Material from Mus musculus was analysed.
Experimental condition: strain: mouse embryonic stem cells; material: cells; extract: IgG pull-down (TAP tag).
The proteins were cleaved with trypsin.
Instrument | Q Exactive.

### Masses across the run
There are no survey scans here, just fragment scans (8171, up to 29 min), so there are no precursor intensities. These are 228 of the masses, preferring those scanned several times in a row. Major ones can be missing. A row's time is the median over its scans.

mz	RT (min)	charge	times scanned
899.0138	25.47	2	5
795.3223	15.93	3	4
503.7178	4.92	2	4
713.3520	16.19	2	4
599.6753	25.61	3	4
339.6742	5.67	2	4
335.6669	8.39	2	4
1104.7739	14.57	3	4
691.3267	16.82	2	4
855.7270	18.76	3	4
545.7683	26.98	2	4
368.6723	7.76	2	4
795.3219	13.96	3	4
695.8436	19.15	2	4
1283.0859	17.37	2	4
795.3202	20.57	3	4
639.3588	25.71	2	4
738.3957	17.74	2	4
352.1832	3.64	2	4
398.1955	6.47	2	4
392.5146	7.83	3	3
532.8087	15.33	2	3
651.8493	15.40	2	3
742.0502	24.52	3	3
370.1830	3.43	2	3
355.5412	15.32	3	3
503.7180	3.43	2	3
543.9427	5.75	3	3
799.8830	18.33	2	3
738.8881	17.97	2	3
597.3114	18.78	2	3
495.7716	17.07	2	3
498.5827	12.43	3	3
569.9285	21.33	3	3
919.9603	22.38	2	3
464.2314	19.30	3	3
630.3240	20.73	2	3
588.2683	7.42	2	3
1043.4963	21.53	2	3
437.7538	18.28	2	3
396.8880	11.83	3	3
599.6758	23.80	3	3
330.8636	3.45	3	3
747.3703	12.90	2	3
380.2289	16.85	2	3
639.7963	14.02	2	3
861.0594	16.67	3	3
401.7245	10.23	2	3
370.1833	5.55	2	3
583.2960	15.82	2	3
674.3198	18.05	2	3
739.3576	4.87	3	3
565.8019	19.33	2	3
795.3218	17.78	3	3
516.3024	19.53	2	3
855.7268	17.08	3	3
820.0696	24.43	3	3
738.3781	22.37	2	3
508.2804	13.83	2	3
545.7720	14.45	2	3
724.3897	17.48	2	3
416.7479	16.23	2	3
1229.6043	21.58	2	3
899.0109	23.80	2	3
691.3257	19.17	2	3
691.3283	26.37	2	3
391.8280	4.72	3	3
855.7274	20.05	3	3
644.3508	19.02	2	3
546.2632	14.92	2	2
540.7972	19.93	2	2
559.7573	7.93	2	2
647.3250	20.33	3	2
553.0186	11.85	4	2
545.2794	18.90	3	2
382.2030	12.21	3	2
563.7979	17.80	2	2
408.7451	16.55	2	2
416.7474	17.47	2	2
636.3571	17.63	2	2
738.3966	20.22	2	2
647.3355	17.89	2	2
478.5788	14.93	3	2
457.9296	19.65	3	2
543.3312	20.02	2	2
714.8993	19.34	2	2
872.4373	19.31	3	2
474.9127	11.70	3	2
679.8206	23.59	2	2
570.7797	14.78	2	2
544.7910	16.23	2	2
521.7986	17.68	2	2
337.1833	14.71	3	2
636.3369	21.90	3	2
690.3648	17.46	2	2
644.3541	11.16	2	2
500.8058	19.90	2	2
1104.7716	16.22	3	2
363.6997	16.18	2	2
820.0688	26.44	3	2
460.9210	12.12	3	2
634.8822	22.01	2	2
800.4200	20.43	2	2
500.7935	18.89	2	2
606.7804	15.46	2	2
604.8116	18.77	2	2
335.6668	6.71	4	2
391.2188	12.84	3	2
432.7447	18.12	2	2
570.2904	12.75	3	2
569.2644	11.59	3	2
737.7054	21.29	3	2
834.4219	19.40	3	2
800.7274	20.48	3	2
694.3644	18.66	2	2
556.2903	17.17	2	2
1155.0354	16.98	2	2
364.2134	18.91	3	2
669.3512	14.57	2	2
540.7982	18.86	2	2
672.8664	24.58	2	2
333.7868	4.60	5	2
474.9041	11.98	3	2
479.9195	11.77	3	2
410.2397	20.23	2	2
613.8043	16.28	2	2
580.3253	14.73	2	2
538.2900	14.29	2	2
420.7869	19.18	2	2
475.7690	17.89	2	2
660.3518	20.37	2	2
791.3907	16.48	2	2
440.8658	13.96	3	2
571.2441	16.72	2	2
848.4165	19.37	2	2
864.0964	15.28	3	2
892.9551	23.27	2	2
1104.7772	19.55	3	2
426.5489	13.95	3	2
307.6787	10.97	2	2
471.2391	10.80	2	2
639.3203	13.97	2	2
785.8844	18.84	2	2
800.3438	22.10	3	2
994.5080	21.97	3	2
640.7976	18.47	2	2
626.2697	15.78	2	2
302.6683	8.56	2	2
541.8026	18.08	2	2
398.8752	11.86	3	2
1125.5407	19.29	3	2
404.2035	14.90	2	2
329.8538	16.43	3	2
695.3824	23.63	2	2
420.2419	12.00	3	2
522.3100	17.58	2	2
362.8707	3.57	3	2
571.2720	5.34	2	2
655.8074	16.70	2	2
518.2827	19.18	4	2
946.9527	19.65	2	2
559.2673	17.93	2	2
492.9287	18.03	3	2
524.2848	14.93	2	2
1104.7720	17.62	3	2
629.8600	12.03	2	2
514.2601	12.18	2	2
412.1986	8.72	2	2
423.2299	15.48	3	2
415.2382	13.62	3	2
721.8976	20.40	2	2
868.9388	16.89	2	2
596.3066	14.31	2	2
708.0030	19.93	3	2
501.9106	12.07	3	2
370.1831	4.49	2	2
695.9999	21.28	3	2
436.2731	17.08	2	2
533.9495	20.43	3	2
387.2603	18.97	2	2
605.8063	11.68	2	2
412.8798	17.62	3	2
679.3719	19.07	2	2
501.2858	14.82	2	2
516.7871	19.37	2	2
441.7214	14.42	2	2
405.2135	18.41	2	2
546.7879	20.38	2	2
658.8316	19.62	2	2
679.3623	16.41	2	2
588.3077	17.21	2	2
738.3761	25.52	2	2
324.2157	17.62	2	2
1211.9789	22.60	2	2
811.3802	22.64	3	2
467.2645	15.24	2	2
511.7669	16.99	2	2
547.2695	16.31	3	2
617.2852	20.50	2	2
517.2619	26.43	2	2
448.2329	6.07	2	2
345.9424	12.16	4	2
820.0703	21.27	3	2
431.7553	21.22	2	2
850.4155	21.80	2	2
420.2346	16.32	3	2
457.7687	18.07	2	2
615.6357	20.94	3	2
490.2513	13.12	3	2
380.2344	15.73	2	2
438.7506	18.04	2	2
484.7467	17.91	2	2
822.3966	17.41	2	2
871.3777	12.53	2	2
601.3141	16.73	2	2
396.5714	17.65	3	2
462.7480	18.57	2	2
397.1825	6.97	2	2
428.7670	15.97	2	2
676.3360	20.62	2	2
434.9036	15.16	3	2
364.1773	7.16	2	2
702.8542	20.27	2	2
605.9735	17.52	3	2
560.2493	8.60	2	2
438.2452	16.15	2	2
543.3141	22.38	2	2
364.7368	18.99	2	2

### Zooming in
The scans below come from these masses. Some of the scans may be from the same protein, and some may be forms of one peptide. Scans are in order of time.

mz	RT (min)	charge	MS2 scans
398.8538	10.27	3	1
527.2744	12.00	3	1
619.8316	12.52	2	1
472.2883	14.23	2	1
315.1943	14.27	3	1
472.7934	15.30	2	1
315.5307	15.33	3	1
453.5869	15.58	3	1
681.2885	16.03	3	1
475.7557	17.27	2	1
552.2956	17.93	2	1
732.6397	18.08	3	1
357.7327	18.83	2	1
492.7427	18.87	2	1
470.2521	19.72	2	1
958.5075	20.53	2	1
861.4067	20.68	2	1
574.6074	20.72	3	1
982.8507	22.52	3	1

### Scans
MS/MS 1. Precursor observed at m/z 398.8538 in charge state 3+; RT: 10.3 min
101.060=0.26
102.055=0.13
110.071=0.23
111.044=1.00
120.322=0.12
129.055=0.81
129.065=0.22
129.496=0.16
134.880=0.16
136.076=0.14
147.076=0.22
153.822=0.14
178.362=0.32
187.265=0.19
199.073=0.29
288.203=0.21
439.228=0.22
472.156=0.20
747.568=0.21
What it could be: no peptide assigned

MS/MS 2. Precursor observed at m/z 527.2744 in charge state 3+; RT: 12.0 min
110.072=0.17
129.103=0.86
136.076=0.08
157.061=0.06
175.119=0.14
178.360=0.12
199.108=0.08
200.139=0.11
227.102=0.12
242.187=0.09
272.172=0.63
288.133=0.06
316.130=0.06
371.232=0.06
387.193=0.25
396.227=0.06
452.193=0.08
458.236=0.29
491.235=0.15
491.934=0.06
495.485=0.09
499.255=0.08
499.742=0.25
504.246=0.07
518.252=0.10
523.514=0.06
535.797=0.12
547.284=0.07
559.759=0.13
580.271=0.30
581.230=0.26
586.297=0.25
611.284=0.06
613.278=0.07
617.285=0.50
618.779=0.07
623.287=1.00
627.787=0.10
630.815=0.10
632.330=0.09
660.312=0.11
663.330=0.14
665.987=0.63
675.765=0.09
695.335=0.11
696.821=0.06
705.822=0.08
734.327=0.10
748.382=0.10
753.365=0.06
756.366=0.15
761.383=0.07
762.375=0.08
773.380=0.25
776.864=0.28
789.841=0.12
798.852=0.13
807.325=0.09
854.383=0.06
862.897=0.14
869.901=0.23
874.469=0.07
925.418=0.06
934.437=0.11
What it could be: {"HEKDPVLEKEAER": 0.90}
Matched peaks:
  110.072 Imm-H
  175.119 y1
  504.246 y4
  535.797 y9++
  632.330 y5
  761.383 y6
  874.469 y7

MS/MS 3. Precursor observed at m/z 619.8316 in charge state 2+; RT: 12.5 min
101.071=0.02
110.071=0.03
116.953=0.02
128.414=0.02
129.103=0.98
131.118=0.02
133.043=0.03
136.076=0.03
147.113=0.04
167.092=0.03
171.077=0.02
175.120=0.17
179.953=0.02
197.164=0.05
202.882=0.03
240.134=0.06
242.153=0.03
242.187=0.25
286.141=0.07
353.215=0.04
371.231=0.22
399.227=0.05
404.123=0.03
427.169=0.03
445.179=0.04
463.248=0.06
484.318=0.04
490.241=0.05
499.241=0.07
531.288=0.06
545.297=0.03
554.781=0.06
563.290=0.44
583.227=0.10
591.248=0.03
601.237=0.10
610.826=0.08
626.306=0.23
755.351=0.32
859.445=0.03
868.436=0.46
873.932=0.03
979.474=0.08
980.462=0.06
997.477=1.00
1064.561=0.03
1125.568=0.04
What it could be: {"LKELEYC(+57.02)KR": 0.99}
Matched peaks:
  133.043 Imm-C(cam)
  136.076 Imm-Y
  175.120 y1
  242.187 b2
  353.215 b3-H2O
  371.231 b3
  463.248 y3
  484.318 b4
  490.241 y7-H2O++
  499.241 y7++
  554.781 y8-NH3++
  563.290 y8++
  610.826 precursor-H2O++
  626.306 y4
  755.351 y5
  868.436 y6
  979.474 y7-H2O
  980.462 y7-NH3
  997.477 y7
  1064.561 b8
  1125.568 y8

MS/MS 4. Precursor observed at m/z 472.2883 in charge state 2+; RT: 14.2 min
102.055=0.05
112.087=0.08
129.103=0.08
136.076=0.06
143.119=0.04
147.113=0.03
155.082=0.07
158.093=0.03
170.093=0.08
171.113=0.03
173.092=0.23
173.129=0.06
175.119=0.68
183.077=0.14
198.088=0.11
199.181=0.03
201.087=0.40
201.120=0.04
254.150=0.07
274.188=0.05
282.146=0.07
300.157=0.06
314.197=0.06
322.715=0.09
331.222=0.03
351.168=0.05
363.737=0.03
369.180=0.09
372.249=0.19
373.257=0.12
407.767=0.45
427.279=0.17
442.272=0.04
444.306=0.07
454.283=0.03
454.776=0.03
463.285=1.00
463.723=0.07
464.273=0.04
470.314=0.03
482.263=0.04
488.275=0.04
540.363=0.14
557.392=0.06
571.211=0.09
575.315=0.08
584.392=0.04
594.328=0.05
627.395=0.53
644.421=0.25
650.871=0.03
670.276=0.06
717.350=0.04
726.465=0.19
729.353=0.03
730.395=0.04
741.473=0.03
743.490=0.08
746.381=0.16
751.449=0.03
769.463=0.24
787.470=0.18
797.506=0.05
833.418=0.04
What it could be: {"EAVSLLRR": 0.99}
Matched peaks:
  102.055 a1
  112.087 Imm-R-NH3
  143.119 internal AV-CO
  158.093 y1-NH3
  171.113 internal AV
  173.092 a2
  175.119 y1
  183.077 b2-H2O
  201.087 b2
  282.146 b3-H2O
  300.157 b3
  314.197 y2-NH3
  322.715 y5++
  331.222 y2
  363.737 y6-NH3++
  369.180 b4-H2O
  372.249 y6++
  407.767 y7++
  427.279 y3-NH3
  444.306 y3
  463.285 precursor-H2O++
  482.263 b5-H2O
  540.363 y4-NH3
  557.392 y4
  627.395 y5-NH3
  644.421 y5
  726.465 y6-NH3
  743.490 y6
  751.449 b7-H2O
  769.463 b7
  797.506 y7-NH3

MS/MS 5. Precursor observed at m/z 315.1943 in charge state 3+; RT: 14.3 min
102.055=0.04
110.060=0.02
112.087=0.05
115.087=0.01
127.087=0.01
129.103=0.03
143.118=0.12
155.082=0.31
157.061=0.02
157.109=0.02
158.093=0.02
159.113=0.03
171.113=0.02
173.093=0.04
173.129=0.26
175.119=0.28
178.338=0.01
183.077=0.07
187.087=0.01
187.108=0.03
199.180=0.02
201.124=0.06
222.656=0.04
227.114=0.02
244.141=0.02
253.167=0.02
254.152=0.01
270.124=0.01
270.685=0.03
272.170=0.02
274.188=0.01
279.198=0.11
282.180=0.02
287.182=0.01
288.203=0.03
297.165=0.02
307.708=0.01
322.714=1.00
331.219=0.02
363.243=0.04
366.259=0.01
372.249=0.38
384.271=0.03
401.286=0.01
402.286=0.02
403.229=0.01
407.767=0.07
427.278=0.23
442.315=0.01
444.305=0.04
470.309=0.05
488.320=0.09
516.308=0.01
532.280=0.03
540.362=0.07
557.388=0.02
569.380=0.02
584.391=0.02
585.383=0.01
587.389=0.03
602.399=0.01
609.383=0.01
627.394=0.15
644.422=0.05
The same neutral mass as scan 4, at another charge and at about the same time. The peaks in common include scan 4's y1, y2, y3, y4, y5, y5++, y6++ and y7++.
What it could be: {"EAVSLLRR": 0.99}
Matched peaks:
  102.055 a1
  112.087 Imm-R-NH3
  143.118 internal AV-CO
  157.109 y1-H2O
  158.093 y1-NH3
  159.113 internal VS-CO
  171.113 internal AV
  173.093 a2
  173.129 internal SL-CO
  175.119 y1
  183.077 b2-H2O
  187.108 internal VS
  201.124 internal SL
  222.656 y3++
  270.685 y4-NH3++
  279.198 y4++
  322.714 y5++
  331.219 y2
  363.243 y6-H2O++
  372.249 y6++
  407.767 y7++
  427.278 y3-NH3
  444.305 y3
  470.309 internal SLLR
  540.362 y4-NH3
  557.388 y4
  627.394 y5-NH3
  644.422 y5

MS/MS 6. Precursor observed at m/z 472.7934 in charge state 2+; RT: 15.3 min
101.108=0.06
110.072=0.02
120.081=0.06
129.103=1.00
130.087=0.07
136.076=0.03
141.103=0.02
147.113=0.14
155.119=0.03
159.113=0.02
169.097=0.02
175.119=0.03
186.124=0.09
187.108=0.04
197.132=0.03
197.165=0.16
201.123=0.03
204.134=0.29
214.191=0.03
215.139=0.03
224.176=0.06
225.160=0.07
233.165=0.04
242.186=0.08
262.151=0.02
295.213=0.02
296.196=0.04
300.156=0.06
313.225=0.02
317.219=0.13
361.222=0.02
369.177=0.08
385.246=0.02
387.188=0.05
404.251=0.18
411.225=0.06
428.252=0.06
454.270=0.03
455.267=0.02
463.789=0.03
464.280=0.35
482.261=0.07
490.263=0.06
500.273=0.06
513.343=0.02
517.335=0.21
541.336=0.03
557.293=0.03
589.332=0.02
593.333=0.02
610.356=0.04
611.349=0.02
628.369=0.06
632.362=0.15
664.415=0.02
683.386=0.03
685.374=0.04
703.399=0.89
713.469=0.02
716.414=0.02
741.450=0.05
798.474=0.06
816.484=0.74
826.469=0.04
What it could be: {"KLADISLGK": 0.99}
Matched peaks:
  101.108 a1
  129.103 y1-H2O
  130.087 y1-NH3
  147.113 y1
  186.124 y2-H2O
  187.108 y2-NH3
  201.123 internal IS
  204.134 y2
  214.191 a2
  224.176 b2-H2O
  225.160 b2-NH3
  242.186 b2
  295.213 b3-H2O
  296.196 b3-NH3
  300.156 internal LAD
  313.225 b3
  317.219 y3
  387.188 internal ADIS
  404.251 y4
  411.225 b4-NH3
  428.252 b4
  463.789 precursor-H2O++
  464.280 precursor-NH3++
  513.343 a5
  517.335 y5
  541.336 b5
  610.356 b6-H2O
  628.369 b6
  632.362 y6
  703.399 y7
  741.450 b7
  798.474 b8
  816.484 y8

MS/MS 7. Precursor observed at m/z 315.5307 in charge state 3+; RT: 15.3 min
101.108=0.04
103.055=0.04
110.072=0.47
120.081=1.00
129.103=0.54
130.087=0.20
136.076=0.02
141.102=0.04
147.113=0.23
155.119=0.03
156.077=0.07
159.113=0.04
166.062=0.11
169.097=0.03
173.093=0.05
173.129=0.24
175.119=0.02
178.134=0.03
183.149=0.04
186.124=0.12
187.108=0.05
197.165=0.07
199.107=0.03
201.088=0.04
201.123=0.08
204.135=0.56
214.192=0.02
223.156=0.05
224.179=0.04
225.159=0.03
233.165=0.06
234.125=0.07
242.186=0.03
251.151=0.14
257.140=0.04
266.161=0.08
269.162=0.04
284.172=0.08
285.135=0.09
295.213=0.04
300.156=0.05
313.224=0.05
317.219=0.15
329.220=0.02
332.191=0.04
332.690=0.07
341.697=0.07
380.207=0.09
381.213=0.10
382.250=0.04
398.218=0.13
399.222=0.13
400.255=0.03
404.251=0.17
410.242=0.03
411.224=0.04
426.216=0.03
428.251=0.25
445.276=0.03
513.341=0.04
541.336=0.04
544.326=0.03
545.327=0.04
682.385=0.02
The same neutral mass as scan 6, at another charge and at about the same time. Recurring here: that scan's b2, b3, b4, b5, y1, y2, y3 and y4.
What it could be: {"KLADISLGK": 0.99}
Matched peaks:
  101.108 a1
  129.103 y1-H2O
  130.087 y1-NH3
  147.113 y1
  159.113 y3++
  186.124 y2-H2O
  187.108 y2-NH3
  204.135 y2
  214.192 a2
  224.179 b2-H2O
  225.159 b2-NH3
  242.186 b2
  295.213 b3-H2O
  300.156 internal LAD
  313.224 b3
  317.219 y3
  400.255 a4
  404.251 y4
  410.242 b4-H2O
  411.224 b4-NH3
  428.251 b4
  513.341 a5
  541.336 b5

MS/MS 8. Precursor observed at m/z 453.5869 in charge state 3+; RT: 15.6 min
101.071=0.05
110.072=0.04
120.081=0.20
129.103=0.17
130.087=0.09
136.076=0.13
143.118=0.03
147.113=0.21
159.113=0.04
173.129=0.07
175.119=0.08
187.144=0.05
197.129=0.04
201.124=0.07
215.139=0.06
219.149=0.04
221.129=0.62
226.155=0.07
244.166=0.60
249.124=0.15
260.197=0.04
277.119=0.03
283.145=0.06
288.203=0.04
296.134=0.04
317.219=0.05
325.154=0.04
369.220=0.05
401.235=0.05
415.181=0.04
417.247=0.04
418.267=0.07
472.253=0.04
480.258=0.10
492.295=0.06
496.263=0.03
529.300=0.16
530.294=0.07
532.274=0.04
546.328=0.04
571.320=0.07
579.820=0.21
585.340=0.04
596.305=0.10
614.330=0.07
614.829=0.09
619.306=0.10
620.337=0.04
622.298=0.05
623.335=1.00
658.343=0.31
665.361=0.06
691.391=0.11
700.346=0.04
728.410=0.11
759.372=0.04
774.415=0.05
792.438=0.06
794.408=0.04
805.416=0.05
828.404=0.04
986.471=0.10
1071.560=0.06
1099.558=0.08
What it could be: {"ISVREPMQTGIK": 0.99}
Matched peaks:
  101.071 Imm-Q
  129.103 y1-H2O
  130.087 y1-NH3
  147.113 y1
  159.113 y3++
  173.129 a2
  201.124 b2
  260.197 y2
  317.219 y3
  418.267 y4
  472.253 internal SVRE
  529.300 y5-NH3
  546.328 y5
  579.820 y10++
  585.340 b5
  614.330 y11-H2O++
  614.829 y11-NH3++
  623.335 y11++
  665.361 b6-NH3
  774.415 y7
  1071.560 a10
  1099.558 b10

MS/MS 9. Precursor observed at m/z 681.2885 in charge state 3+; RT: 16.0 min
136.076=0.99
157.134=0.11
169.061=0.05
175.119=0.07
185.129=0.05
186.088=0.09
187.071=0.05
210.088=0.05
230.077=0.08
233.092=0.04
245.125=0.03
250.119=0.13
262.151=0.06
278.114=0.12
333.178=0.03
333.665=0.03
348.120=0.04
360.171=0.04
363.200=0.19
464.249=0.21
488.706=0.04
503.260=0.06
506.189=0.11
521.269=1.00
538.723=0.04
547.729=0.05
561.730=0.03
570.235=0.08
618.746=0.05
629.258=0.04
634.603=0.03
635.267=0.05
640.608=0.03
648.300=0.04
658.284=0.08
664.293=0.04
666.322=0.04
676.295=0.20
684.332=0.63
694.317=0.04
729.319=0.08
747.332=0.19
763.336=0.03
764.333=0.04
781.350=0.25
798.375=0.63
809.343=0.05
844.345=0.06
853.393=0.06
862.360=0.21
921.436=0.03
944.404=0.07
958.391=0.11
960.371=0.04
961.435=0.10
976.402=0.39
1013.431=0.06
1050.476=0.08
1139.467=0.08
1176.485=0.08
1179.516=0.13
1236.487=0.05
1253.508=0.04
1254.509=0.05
What it could be: {"SMYDGLADNYNNYGTTSR": 0.80, "SMYDGLADNNYNYGTTSR": 0.05}
The peaks leave doubt about the order of one residue pair.
Matched peaks under the best match:
  136.076 Imm-Y
  157.134 internal LA-CO
  175.119 y1
  185.129 internal LA
  187.071 internal AD
  230.077 internal DN
  245.125 y2-NH3
  250.119 internal NY-CO
  262.151 y2
  278.114 internal NY
  333.665 y6-H2O++
  363.200 y3
  464.249 y4
  503.260 y5-H2O
  521.269 y5
  666.322 y6-H2O
  684.332 y6
  781.350 y7-NH3
  798.375 y7

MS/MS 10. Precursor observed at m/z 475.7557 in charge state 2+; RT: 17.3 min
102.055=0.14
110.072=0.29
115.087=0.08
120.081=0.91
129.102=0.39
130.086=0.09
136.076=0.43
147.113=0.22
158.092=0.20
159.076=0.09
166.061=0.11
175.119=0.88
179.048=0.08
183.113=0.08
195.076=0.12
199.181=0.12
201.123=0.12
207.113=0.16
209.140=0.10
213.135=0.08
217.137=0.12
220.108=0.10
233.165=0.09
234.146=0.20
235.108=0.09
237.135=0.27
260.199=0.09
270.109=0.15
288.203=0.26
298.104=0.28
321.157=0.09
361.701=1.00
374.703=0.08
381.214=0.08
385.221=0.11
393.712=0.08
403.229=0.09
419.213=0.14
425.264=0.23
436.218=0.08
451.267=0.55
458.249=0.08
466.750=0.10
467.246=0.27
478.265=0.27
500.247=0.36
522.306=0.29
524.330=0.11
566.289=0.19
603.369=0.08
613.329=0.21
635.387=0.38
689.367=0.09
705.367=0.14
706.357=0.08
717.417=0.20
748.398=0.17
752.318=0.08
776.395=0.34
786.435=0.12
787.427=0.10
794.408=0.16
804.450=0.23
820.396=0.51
What it could be: {"DLRDYIR": 0.80, "LDRDYIR": 0.15}
The peaks leave doubt about the order of one residue pair.
Matched peaks under the best match:
  136.076 Imm-Y
  158.092 y1-NH3
  175.119 y1
  201.123 a2
  288.203 y2
  361.701 y5++
  385.221 b3
  451.267 y3
  466.750 precursor-H2O++
  467.246 precursor-NH3++
  500.247 b4
  566.289 y4
  705.367 y5-NH3
  748.398 a6
  776.395 b6

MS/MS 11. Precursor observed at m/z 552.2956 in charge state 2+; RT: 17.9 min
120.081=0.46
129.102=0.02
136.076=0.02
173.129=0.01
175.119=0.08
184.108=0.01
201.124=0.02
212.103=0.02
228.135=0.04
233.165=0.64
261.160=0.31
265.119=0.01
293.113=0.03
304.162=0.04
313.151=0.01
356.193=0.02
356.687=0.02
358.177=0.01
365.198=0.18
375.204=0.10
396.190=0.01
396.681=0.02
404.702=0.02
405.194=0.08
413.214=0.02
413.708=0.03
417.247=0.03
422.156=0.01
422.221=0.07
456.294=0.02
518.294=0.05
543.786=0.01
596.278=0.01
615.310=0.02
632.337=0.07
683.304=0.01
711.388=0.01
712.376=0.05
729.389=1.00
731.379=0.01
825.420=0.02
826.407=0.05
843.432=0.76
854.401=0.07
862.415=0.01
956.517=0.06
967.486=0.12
What it could be: {"NLFEKNPNK": 0.60}
Matched peaks:
  120.081 Imm-F
  129.102 y1-H2O
  184.108 internal NP-CO
  212.103 internal NP
  228.135 b2
  261.160 y2
  356.193 y6-H2O++
  356.687 y6-NH3++
  358.177 b3-NH3
  365.198 y6++
  375.204 b3
  413.214 b7-H2O++
  413.708 b7-NH3++
  422.221 b7++
  518.294 internal LFEK
  543.786 precursor-NH3++
  615.310 b5-NH3
  632.337 b5
  711.388 y6-H2O
  712.376 y6-NH3
  729.389 y6
  825.420 b7-H2O
  826.407 b7-NH3
  843.432 b7

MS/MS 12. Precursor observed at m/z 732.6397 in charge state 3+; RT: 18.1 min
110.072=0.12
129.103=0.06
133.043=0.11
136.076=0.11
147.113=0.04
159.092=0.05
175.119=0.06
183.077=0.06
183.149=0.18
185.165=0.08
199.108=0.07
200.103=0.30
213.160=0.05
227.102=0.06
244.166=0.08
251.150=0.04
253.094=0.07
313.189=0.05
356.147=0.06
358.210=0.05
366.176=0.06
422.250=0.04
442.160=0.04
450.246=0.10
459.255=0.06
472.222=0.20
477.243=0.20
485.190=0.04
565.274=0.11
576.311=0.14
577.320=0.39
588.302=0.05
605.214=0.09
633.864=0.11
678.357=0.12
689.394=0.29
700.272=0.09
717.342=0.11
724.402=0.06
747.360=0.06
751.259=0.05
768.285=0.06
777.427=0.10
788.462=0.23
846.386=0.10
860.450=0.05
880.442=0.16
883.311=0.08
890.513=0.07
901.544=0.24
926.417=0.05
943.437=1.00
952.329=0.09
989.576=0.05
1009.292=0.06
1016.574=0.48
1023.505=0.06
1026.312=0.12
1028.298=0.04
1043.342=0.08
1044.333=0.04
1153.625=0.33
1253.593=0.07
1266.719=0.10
What it could be: {"MMNNNYDC(+57.02)PLPEEETNPK": 0.99}
Matched peaks:
  129.103 y1-H2O
  133.043 Imm-C(cam)
  136.076 Imm-Y
  147.113 y1
  244.166 y2
  356.147 internal PEE
  358.210 y3
  459.255 y4
  472.222 y8++
  485.190 internal PEEE
  588.302 y5
  605.214 b5
  717.342 y6
  751.259 b6-NH3
  768.285 b6
  846.386 y7
  883.311 b7
  926.417 y8-NH3
  943.437 y8
  1026.312 b8-NH3
  1043.342 b8

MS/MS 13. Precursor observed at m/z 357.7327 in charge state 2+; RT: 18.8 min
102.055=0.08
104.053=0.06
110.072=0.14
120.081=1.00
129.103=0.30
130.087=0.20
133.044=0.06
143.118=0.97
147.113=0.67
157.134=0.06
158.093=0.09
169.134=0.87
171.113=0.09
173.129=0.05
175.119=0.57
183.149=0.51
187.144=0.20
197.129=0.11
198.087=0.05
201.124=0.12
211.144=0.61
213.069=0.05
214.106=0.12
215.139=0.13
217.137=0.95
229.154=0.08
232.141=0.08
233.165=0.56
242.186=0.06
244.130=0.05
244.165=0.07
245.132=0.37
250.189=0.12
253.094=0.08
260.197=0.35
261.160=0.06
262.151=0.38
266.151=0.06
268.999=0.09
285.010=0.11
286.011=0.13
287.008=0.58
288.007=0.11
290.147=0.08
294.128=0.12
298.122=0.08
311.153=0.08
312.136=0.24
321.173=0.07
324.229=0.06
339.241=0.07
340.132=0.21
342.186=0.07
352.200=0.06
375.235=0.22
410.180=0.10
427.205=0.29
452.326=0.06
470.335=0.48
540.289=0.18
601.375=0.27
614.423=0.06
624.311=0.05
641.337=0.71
What it could be: no confident match

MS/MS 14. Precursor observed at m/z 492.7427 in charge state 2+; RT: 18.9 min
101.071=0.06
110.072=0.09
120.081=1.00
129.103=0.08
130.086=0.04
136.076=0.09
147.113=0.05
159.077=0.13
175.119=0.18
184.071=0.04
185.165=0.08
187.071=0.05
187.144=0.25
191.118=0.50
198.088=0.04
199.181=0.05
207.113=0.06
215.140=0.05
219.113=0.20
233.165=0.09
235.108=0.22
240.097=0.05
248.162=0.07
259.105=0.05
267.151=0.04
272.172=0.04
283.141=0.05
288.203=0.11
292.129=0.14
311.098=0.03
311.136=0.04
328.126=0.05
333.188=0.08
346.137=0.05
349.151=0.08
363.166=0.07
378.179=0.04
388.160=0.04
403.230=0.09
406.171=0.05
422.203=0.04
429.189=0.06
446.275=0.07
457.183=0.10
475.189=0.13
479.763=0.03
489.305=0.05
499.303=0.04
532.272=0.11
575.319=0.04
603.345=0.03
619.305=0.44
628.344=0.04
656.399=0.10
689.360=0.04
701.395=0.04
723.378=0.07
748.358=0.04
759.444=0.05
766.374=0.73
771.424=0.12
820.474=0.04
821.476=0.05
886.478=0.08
What it could be: {"AFFSEVER": 0.99}
Matched peaks:
  120.081 Imm-F
  175.119 y1
  191.118 a2
  207.113 internal FS-CO
  219.113 b2
  235.108 internal FS
  403.230 y3
  532.272 y4
  619.305 y5
  748.358 y6-H2O
  766.374 y6

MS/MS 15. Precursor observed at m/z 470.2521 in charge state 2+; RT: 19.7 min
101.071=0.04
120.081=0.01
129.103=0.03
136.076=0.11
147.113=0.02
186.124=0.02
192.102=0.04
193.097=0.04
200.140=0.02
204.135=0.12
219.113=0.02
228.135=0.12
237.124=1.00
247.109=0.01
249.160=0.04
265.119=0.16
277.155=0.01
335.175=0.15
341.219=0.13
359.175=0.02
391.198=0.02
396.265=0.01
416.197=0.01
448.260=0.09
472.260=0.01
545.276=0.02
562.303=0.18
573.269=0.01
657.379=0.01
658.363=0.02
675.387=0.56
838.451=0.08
What it could be: {"TYLNLMGK": 0.99}
Matched peaks:
  129.103 y1-H2O
  136.076 Imm-Y
  147.113 y1
  186.124 y2-H2O
  200.140 internal LN-CO
  204.135 y2
  228.135 internal LN
  237.124 a2
  247.109 b2-H2O
  249.160 internal YL-CO
  265.119 b2
  277.155 internal YL
  335.175 y3
  341.219 internal LNL
  359.175 internal NLM
  391.198 internal YLN
  416.197 internal NLMG
  448.260 y4
  472.260 internal LNLM
  545.276 y5-NH3
  562.303 y5
  658.363 y6-NH3
  675.387 y6
  838.451 y7

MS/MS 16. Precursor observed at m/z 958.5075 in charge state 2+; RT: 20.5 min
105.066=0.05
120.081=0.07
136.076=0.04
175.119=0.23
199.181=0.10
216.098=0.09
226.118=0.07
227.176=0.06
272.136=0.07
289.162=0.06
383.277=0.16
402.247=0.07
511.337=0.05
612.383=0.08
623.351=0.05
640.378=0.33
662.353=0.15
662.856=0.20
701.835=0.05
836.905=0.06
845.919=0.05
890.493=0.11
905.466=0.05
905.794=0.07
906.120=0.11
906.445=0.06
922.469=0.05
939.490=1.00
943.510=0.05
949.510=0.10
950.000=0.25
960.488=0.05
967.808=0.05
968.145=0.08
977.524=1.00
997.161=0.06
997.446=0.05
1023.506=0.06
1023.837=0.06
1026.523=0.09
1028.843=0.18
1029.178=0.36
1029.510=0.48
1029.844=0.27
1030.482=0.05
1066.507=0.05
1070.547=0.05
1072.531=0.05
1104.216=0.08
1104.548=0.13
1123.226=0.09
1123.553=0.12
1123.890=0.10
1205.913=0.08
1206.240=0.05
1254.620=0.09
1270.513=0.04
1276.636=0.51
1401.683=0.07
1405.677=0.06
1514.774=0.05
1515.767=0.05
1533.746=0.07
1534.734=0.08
What it could be: {"IIRQEPSDSPMFIINR": 0.99}
Matched peaks:
  120.081 Imm-F
  175.119 y1
  199.181 a2
  227.176 b2
  272.136 y2-NH3
  289.162 y2
  383.277 b3
  402.247 y3
  511.337 b4
  612.383 a5
  623.351 b5-NH3
  640.378 b5
  836.905 y14-NH3++
  890.493 y7
  922.469 b8-NH3
  939.490 b8
  949.510 precursor-H2O++
  950.000 precursor-NH3++
  977.524 y8
  1026.523 b9
  1254.620 b11
  1276.636 y11
  1401.683 b12
  1405.677 y12
  1514.774 b13
  1515.767 b13 M+1
  1533.746 y13

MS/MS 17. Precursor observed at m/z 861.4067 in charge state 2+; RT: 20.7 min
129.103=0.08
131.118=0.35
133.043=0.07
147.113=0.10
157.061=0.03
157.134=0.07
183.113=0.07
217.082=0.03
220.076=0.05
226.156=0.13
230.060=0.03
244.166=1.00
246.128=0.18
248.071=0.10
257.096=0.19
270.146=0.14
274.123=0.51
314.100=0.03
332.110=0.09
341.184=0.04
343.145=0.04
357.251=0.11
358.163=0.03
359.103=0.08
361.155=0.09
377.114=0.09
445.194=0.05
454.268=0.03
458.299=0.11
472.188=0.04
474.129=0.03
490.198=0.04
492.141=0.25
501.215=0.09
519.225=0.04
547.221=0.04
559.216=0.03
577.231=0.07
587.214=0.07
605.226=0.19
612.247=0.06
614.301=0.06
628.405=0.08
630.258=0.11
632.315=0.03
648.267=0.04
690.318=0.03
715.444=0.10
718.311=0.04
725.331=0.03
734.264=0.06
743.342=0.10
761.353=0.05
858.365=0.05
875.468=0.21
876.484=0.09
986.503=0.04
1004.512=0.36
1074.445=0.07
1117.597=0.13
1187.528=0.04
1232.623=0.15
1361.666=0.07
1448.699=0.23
What it could be: {"IC(+57.02)SEDIEC(+57.02)SGLTIPK": 0.99}
Matched peaks:
  129.103 y1-H2O
  133.043 Imm-C(cam)
  147.113 y1
  217.082 internal SE
  220.076 internal C(+57.02)S-CO
  226.156 y2-H2O
  230.060 internal C(+57.02)S-H2O
  244.166 y2
  246.128 a2
  248.071 internal C(+57.02)S
  274.123 b2
  314.100 internal SED-H2O
  332.110 internal SED
  343.145 b3-H2O
  357.251 y3
  358.163 internal EDI
  359.103 internal C(+57.02)SE-H2O
  361.155 b3
  377.114 internal C(+57.02)SE
  445.194 internal SEDI
  458.299 y4
  472.188 b4-H2O
  490.198 b4
  492.141 internal C(+57.02)SED
  577.231 a5
  587.214 b5-H2O
  605.226 b5
  628.405 y6
  690.318 a6
  715.444 y7
  718.311 b6
  875.468 y8
  986.503 y9-H2O
  1004.512 y9
  1117.597 y10
  1232.623 y11
  1361.666 y12
  1448.699 y13

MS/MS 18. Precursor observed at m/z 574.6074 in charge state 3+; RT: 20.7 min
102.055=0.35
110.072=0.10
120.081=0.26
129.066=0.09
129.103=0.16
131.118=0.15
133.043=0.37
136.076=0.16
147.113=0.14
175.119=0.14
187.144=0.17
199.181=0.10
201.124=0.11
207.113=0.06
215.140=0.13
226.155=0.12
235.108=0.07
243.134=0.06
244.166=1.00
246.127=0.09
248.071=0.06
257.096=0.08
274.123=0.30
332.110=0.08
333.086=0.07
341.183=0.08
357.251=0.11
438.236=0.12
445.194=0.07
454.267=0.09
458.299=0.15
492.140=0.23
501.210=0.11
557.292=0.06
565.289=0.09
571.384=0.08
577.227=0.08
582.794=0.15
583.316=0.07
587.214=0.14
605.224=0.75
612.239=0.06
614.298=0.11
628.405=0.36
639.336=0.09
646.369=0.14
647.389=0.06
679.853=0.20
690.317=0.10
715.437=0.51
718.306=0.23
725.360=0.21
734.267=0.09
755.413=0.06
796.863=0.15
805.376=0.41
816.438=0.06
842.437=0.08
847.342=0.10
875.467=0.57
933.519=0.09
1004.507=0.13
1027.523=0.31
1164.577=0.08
The same neutral mass as scan 17, at another charge and at about the same time. Shared peaks include scan 17's y1, y2, y3, y4, y6, y7, y8 and y9.
What it could be: {"IC(+57.02)SEDIEC(+57.02)SGLTIPK": 0.99}
Matched peaks:
  102.055 Imm-E
  129.103 y1-H2O
  133.043 Imm-C(cam)
  147.113 y1
  187.144 internal LT-CO
  215.140 internal LT
  226.155 y2-H2O
  243.134 internal IE
  244.166 y2
  246.127 a2
  248.071 internal C(+57.02)S
  274.123 b2
  332.110 internal SED
  357.251 y3
  438.236 y8++
  445.194 internal SEDI
  458.299 y4
  492.140 internal C(+57.02)SED
  571.384 y5
  577.227 a5
  587.214 b5-H2O
  605.224 b5
  628.405 y6
  690.317 a6
  715.437 y7
  718.306 b6
  875.467 y8
  1004.507 y9

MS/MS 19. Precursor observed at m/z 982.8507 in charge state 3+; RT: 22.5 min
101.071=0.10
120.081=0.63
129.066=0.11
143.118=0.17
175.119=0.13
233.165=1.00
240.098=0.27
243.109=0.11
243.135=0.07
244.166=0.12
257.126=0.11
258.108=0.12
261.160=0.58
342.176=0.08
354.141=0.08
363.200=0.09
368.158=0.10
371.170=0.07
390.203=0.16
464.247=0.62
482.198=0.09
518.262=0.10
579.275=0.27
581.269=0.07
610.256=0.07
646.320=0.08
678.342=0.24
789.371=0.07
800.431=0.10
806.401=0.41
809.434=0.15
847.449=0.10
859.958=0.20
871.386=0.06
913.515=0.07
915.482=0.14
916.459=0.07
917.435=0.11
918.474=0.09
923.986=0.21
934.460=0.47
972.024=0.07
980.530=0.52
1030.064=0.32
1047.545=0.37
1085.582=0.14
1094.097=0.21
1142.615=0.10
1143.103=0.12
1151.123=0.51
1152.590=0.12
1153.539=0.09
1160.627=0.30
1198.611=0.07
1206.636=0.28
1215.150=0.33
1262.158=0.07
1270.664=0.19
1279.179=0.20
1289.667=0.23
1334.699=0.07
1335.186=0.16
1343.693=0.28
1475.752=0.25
What it could be: {"FLEQQNQVLQTKWELLQQVDTTTR": 0.90}
Matched peaks:
  101.071 Imm-Q
  120.081 Imm-F
  175.119 y1
  233.165 a2
  240.098 internal EQ-H2O
  243.109 internal QN
  243.135 internal LE
  257.126 internal QQ
  258.108 internal EQ
  261.160 b2
  342.176 internal NQV
  371.170 internal QQN
  390.203 b3
  518.262 b4
  646.320 b5
  800.431 y13-H2O++
  809.434 y13++
  859.958 y14++
  915.482 y15-NH3++
  923.986 y15++
  972.024 y16-NH3++
  980.530 y16++
  1030.064 y17++
  1085.582 y18-NH3++
  1094.097 y18++
  1151.123 y19++
  1206.636 y20-NH3++
  1215.150 y20++
  1270.664 y21-NH3++
  1279.179 y21++
  1334.699 y22-H2O++
  1335.186 y22-NH3++
  1343.693 y22++

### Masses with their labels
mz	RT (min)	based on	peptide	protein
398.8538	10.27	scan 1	unassigned	-
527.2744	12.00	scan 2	HEKDPVLEKEAER	-
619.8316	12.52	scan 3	LKELEYC(+57.02)KR	-
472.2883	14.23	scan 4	EAVSLLRR	Pkp1
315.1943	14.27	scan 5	EAVSLLRR	Pkp1
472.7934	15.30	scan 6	KLADISLGK	-
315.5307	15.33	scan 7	KLADISLGK	-
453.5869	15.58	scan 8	ISVREPMQTGIK	Atp5f1a
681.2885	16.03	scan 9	SMYDGLADNYNNYGTTSR (uncertain)	Pkp1, if the peptide is right
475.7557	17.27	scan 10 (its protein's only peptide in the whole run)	DLRDYIR (uncertain)	Kcnh3, if the peptide is right (rests on one peptide)
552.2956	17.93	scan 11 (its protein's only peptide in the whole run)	NLFEKNPNK (uncertain)	Alk, if the peptide is right (rests on one peptide)
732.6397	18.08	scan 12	MMNNNYDC(+57.02)PLPEEETNPK	Pkp1
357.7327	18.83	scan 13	unassigned	-
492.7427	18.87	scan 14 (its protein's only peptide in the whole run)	AFFSEVER	Pa2g4 (rests on one peptide)
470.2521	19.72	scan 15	TYLNLMGK	Pkp1
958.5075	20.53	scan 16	IIRQEPSDSPMFIINR	-
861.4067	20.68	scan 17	IC(+57.02)SEDIEC(+57.02)SGLTIPK	Pkp1
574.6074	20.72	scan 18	IC(+57.02)SEDIEC(+57.02)SGLTIPK	Pkp1
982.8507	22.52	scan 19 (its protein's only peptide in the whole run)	FLEQQNQVLQTKWELLQQVDTTTR	Krt1 (or a close relative), a contaminant (rests on one peptide)

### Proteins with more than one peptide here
- Scans 4, 5, 12, 15, 17 and 18: 4 peptides of Plakophilin-1 (Pkp1, P97350). These scans cover residues 236-250, 334-341, 501-518 and 531-538 of its 728 residues. Scan 9 may belong here too.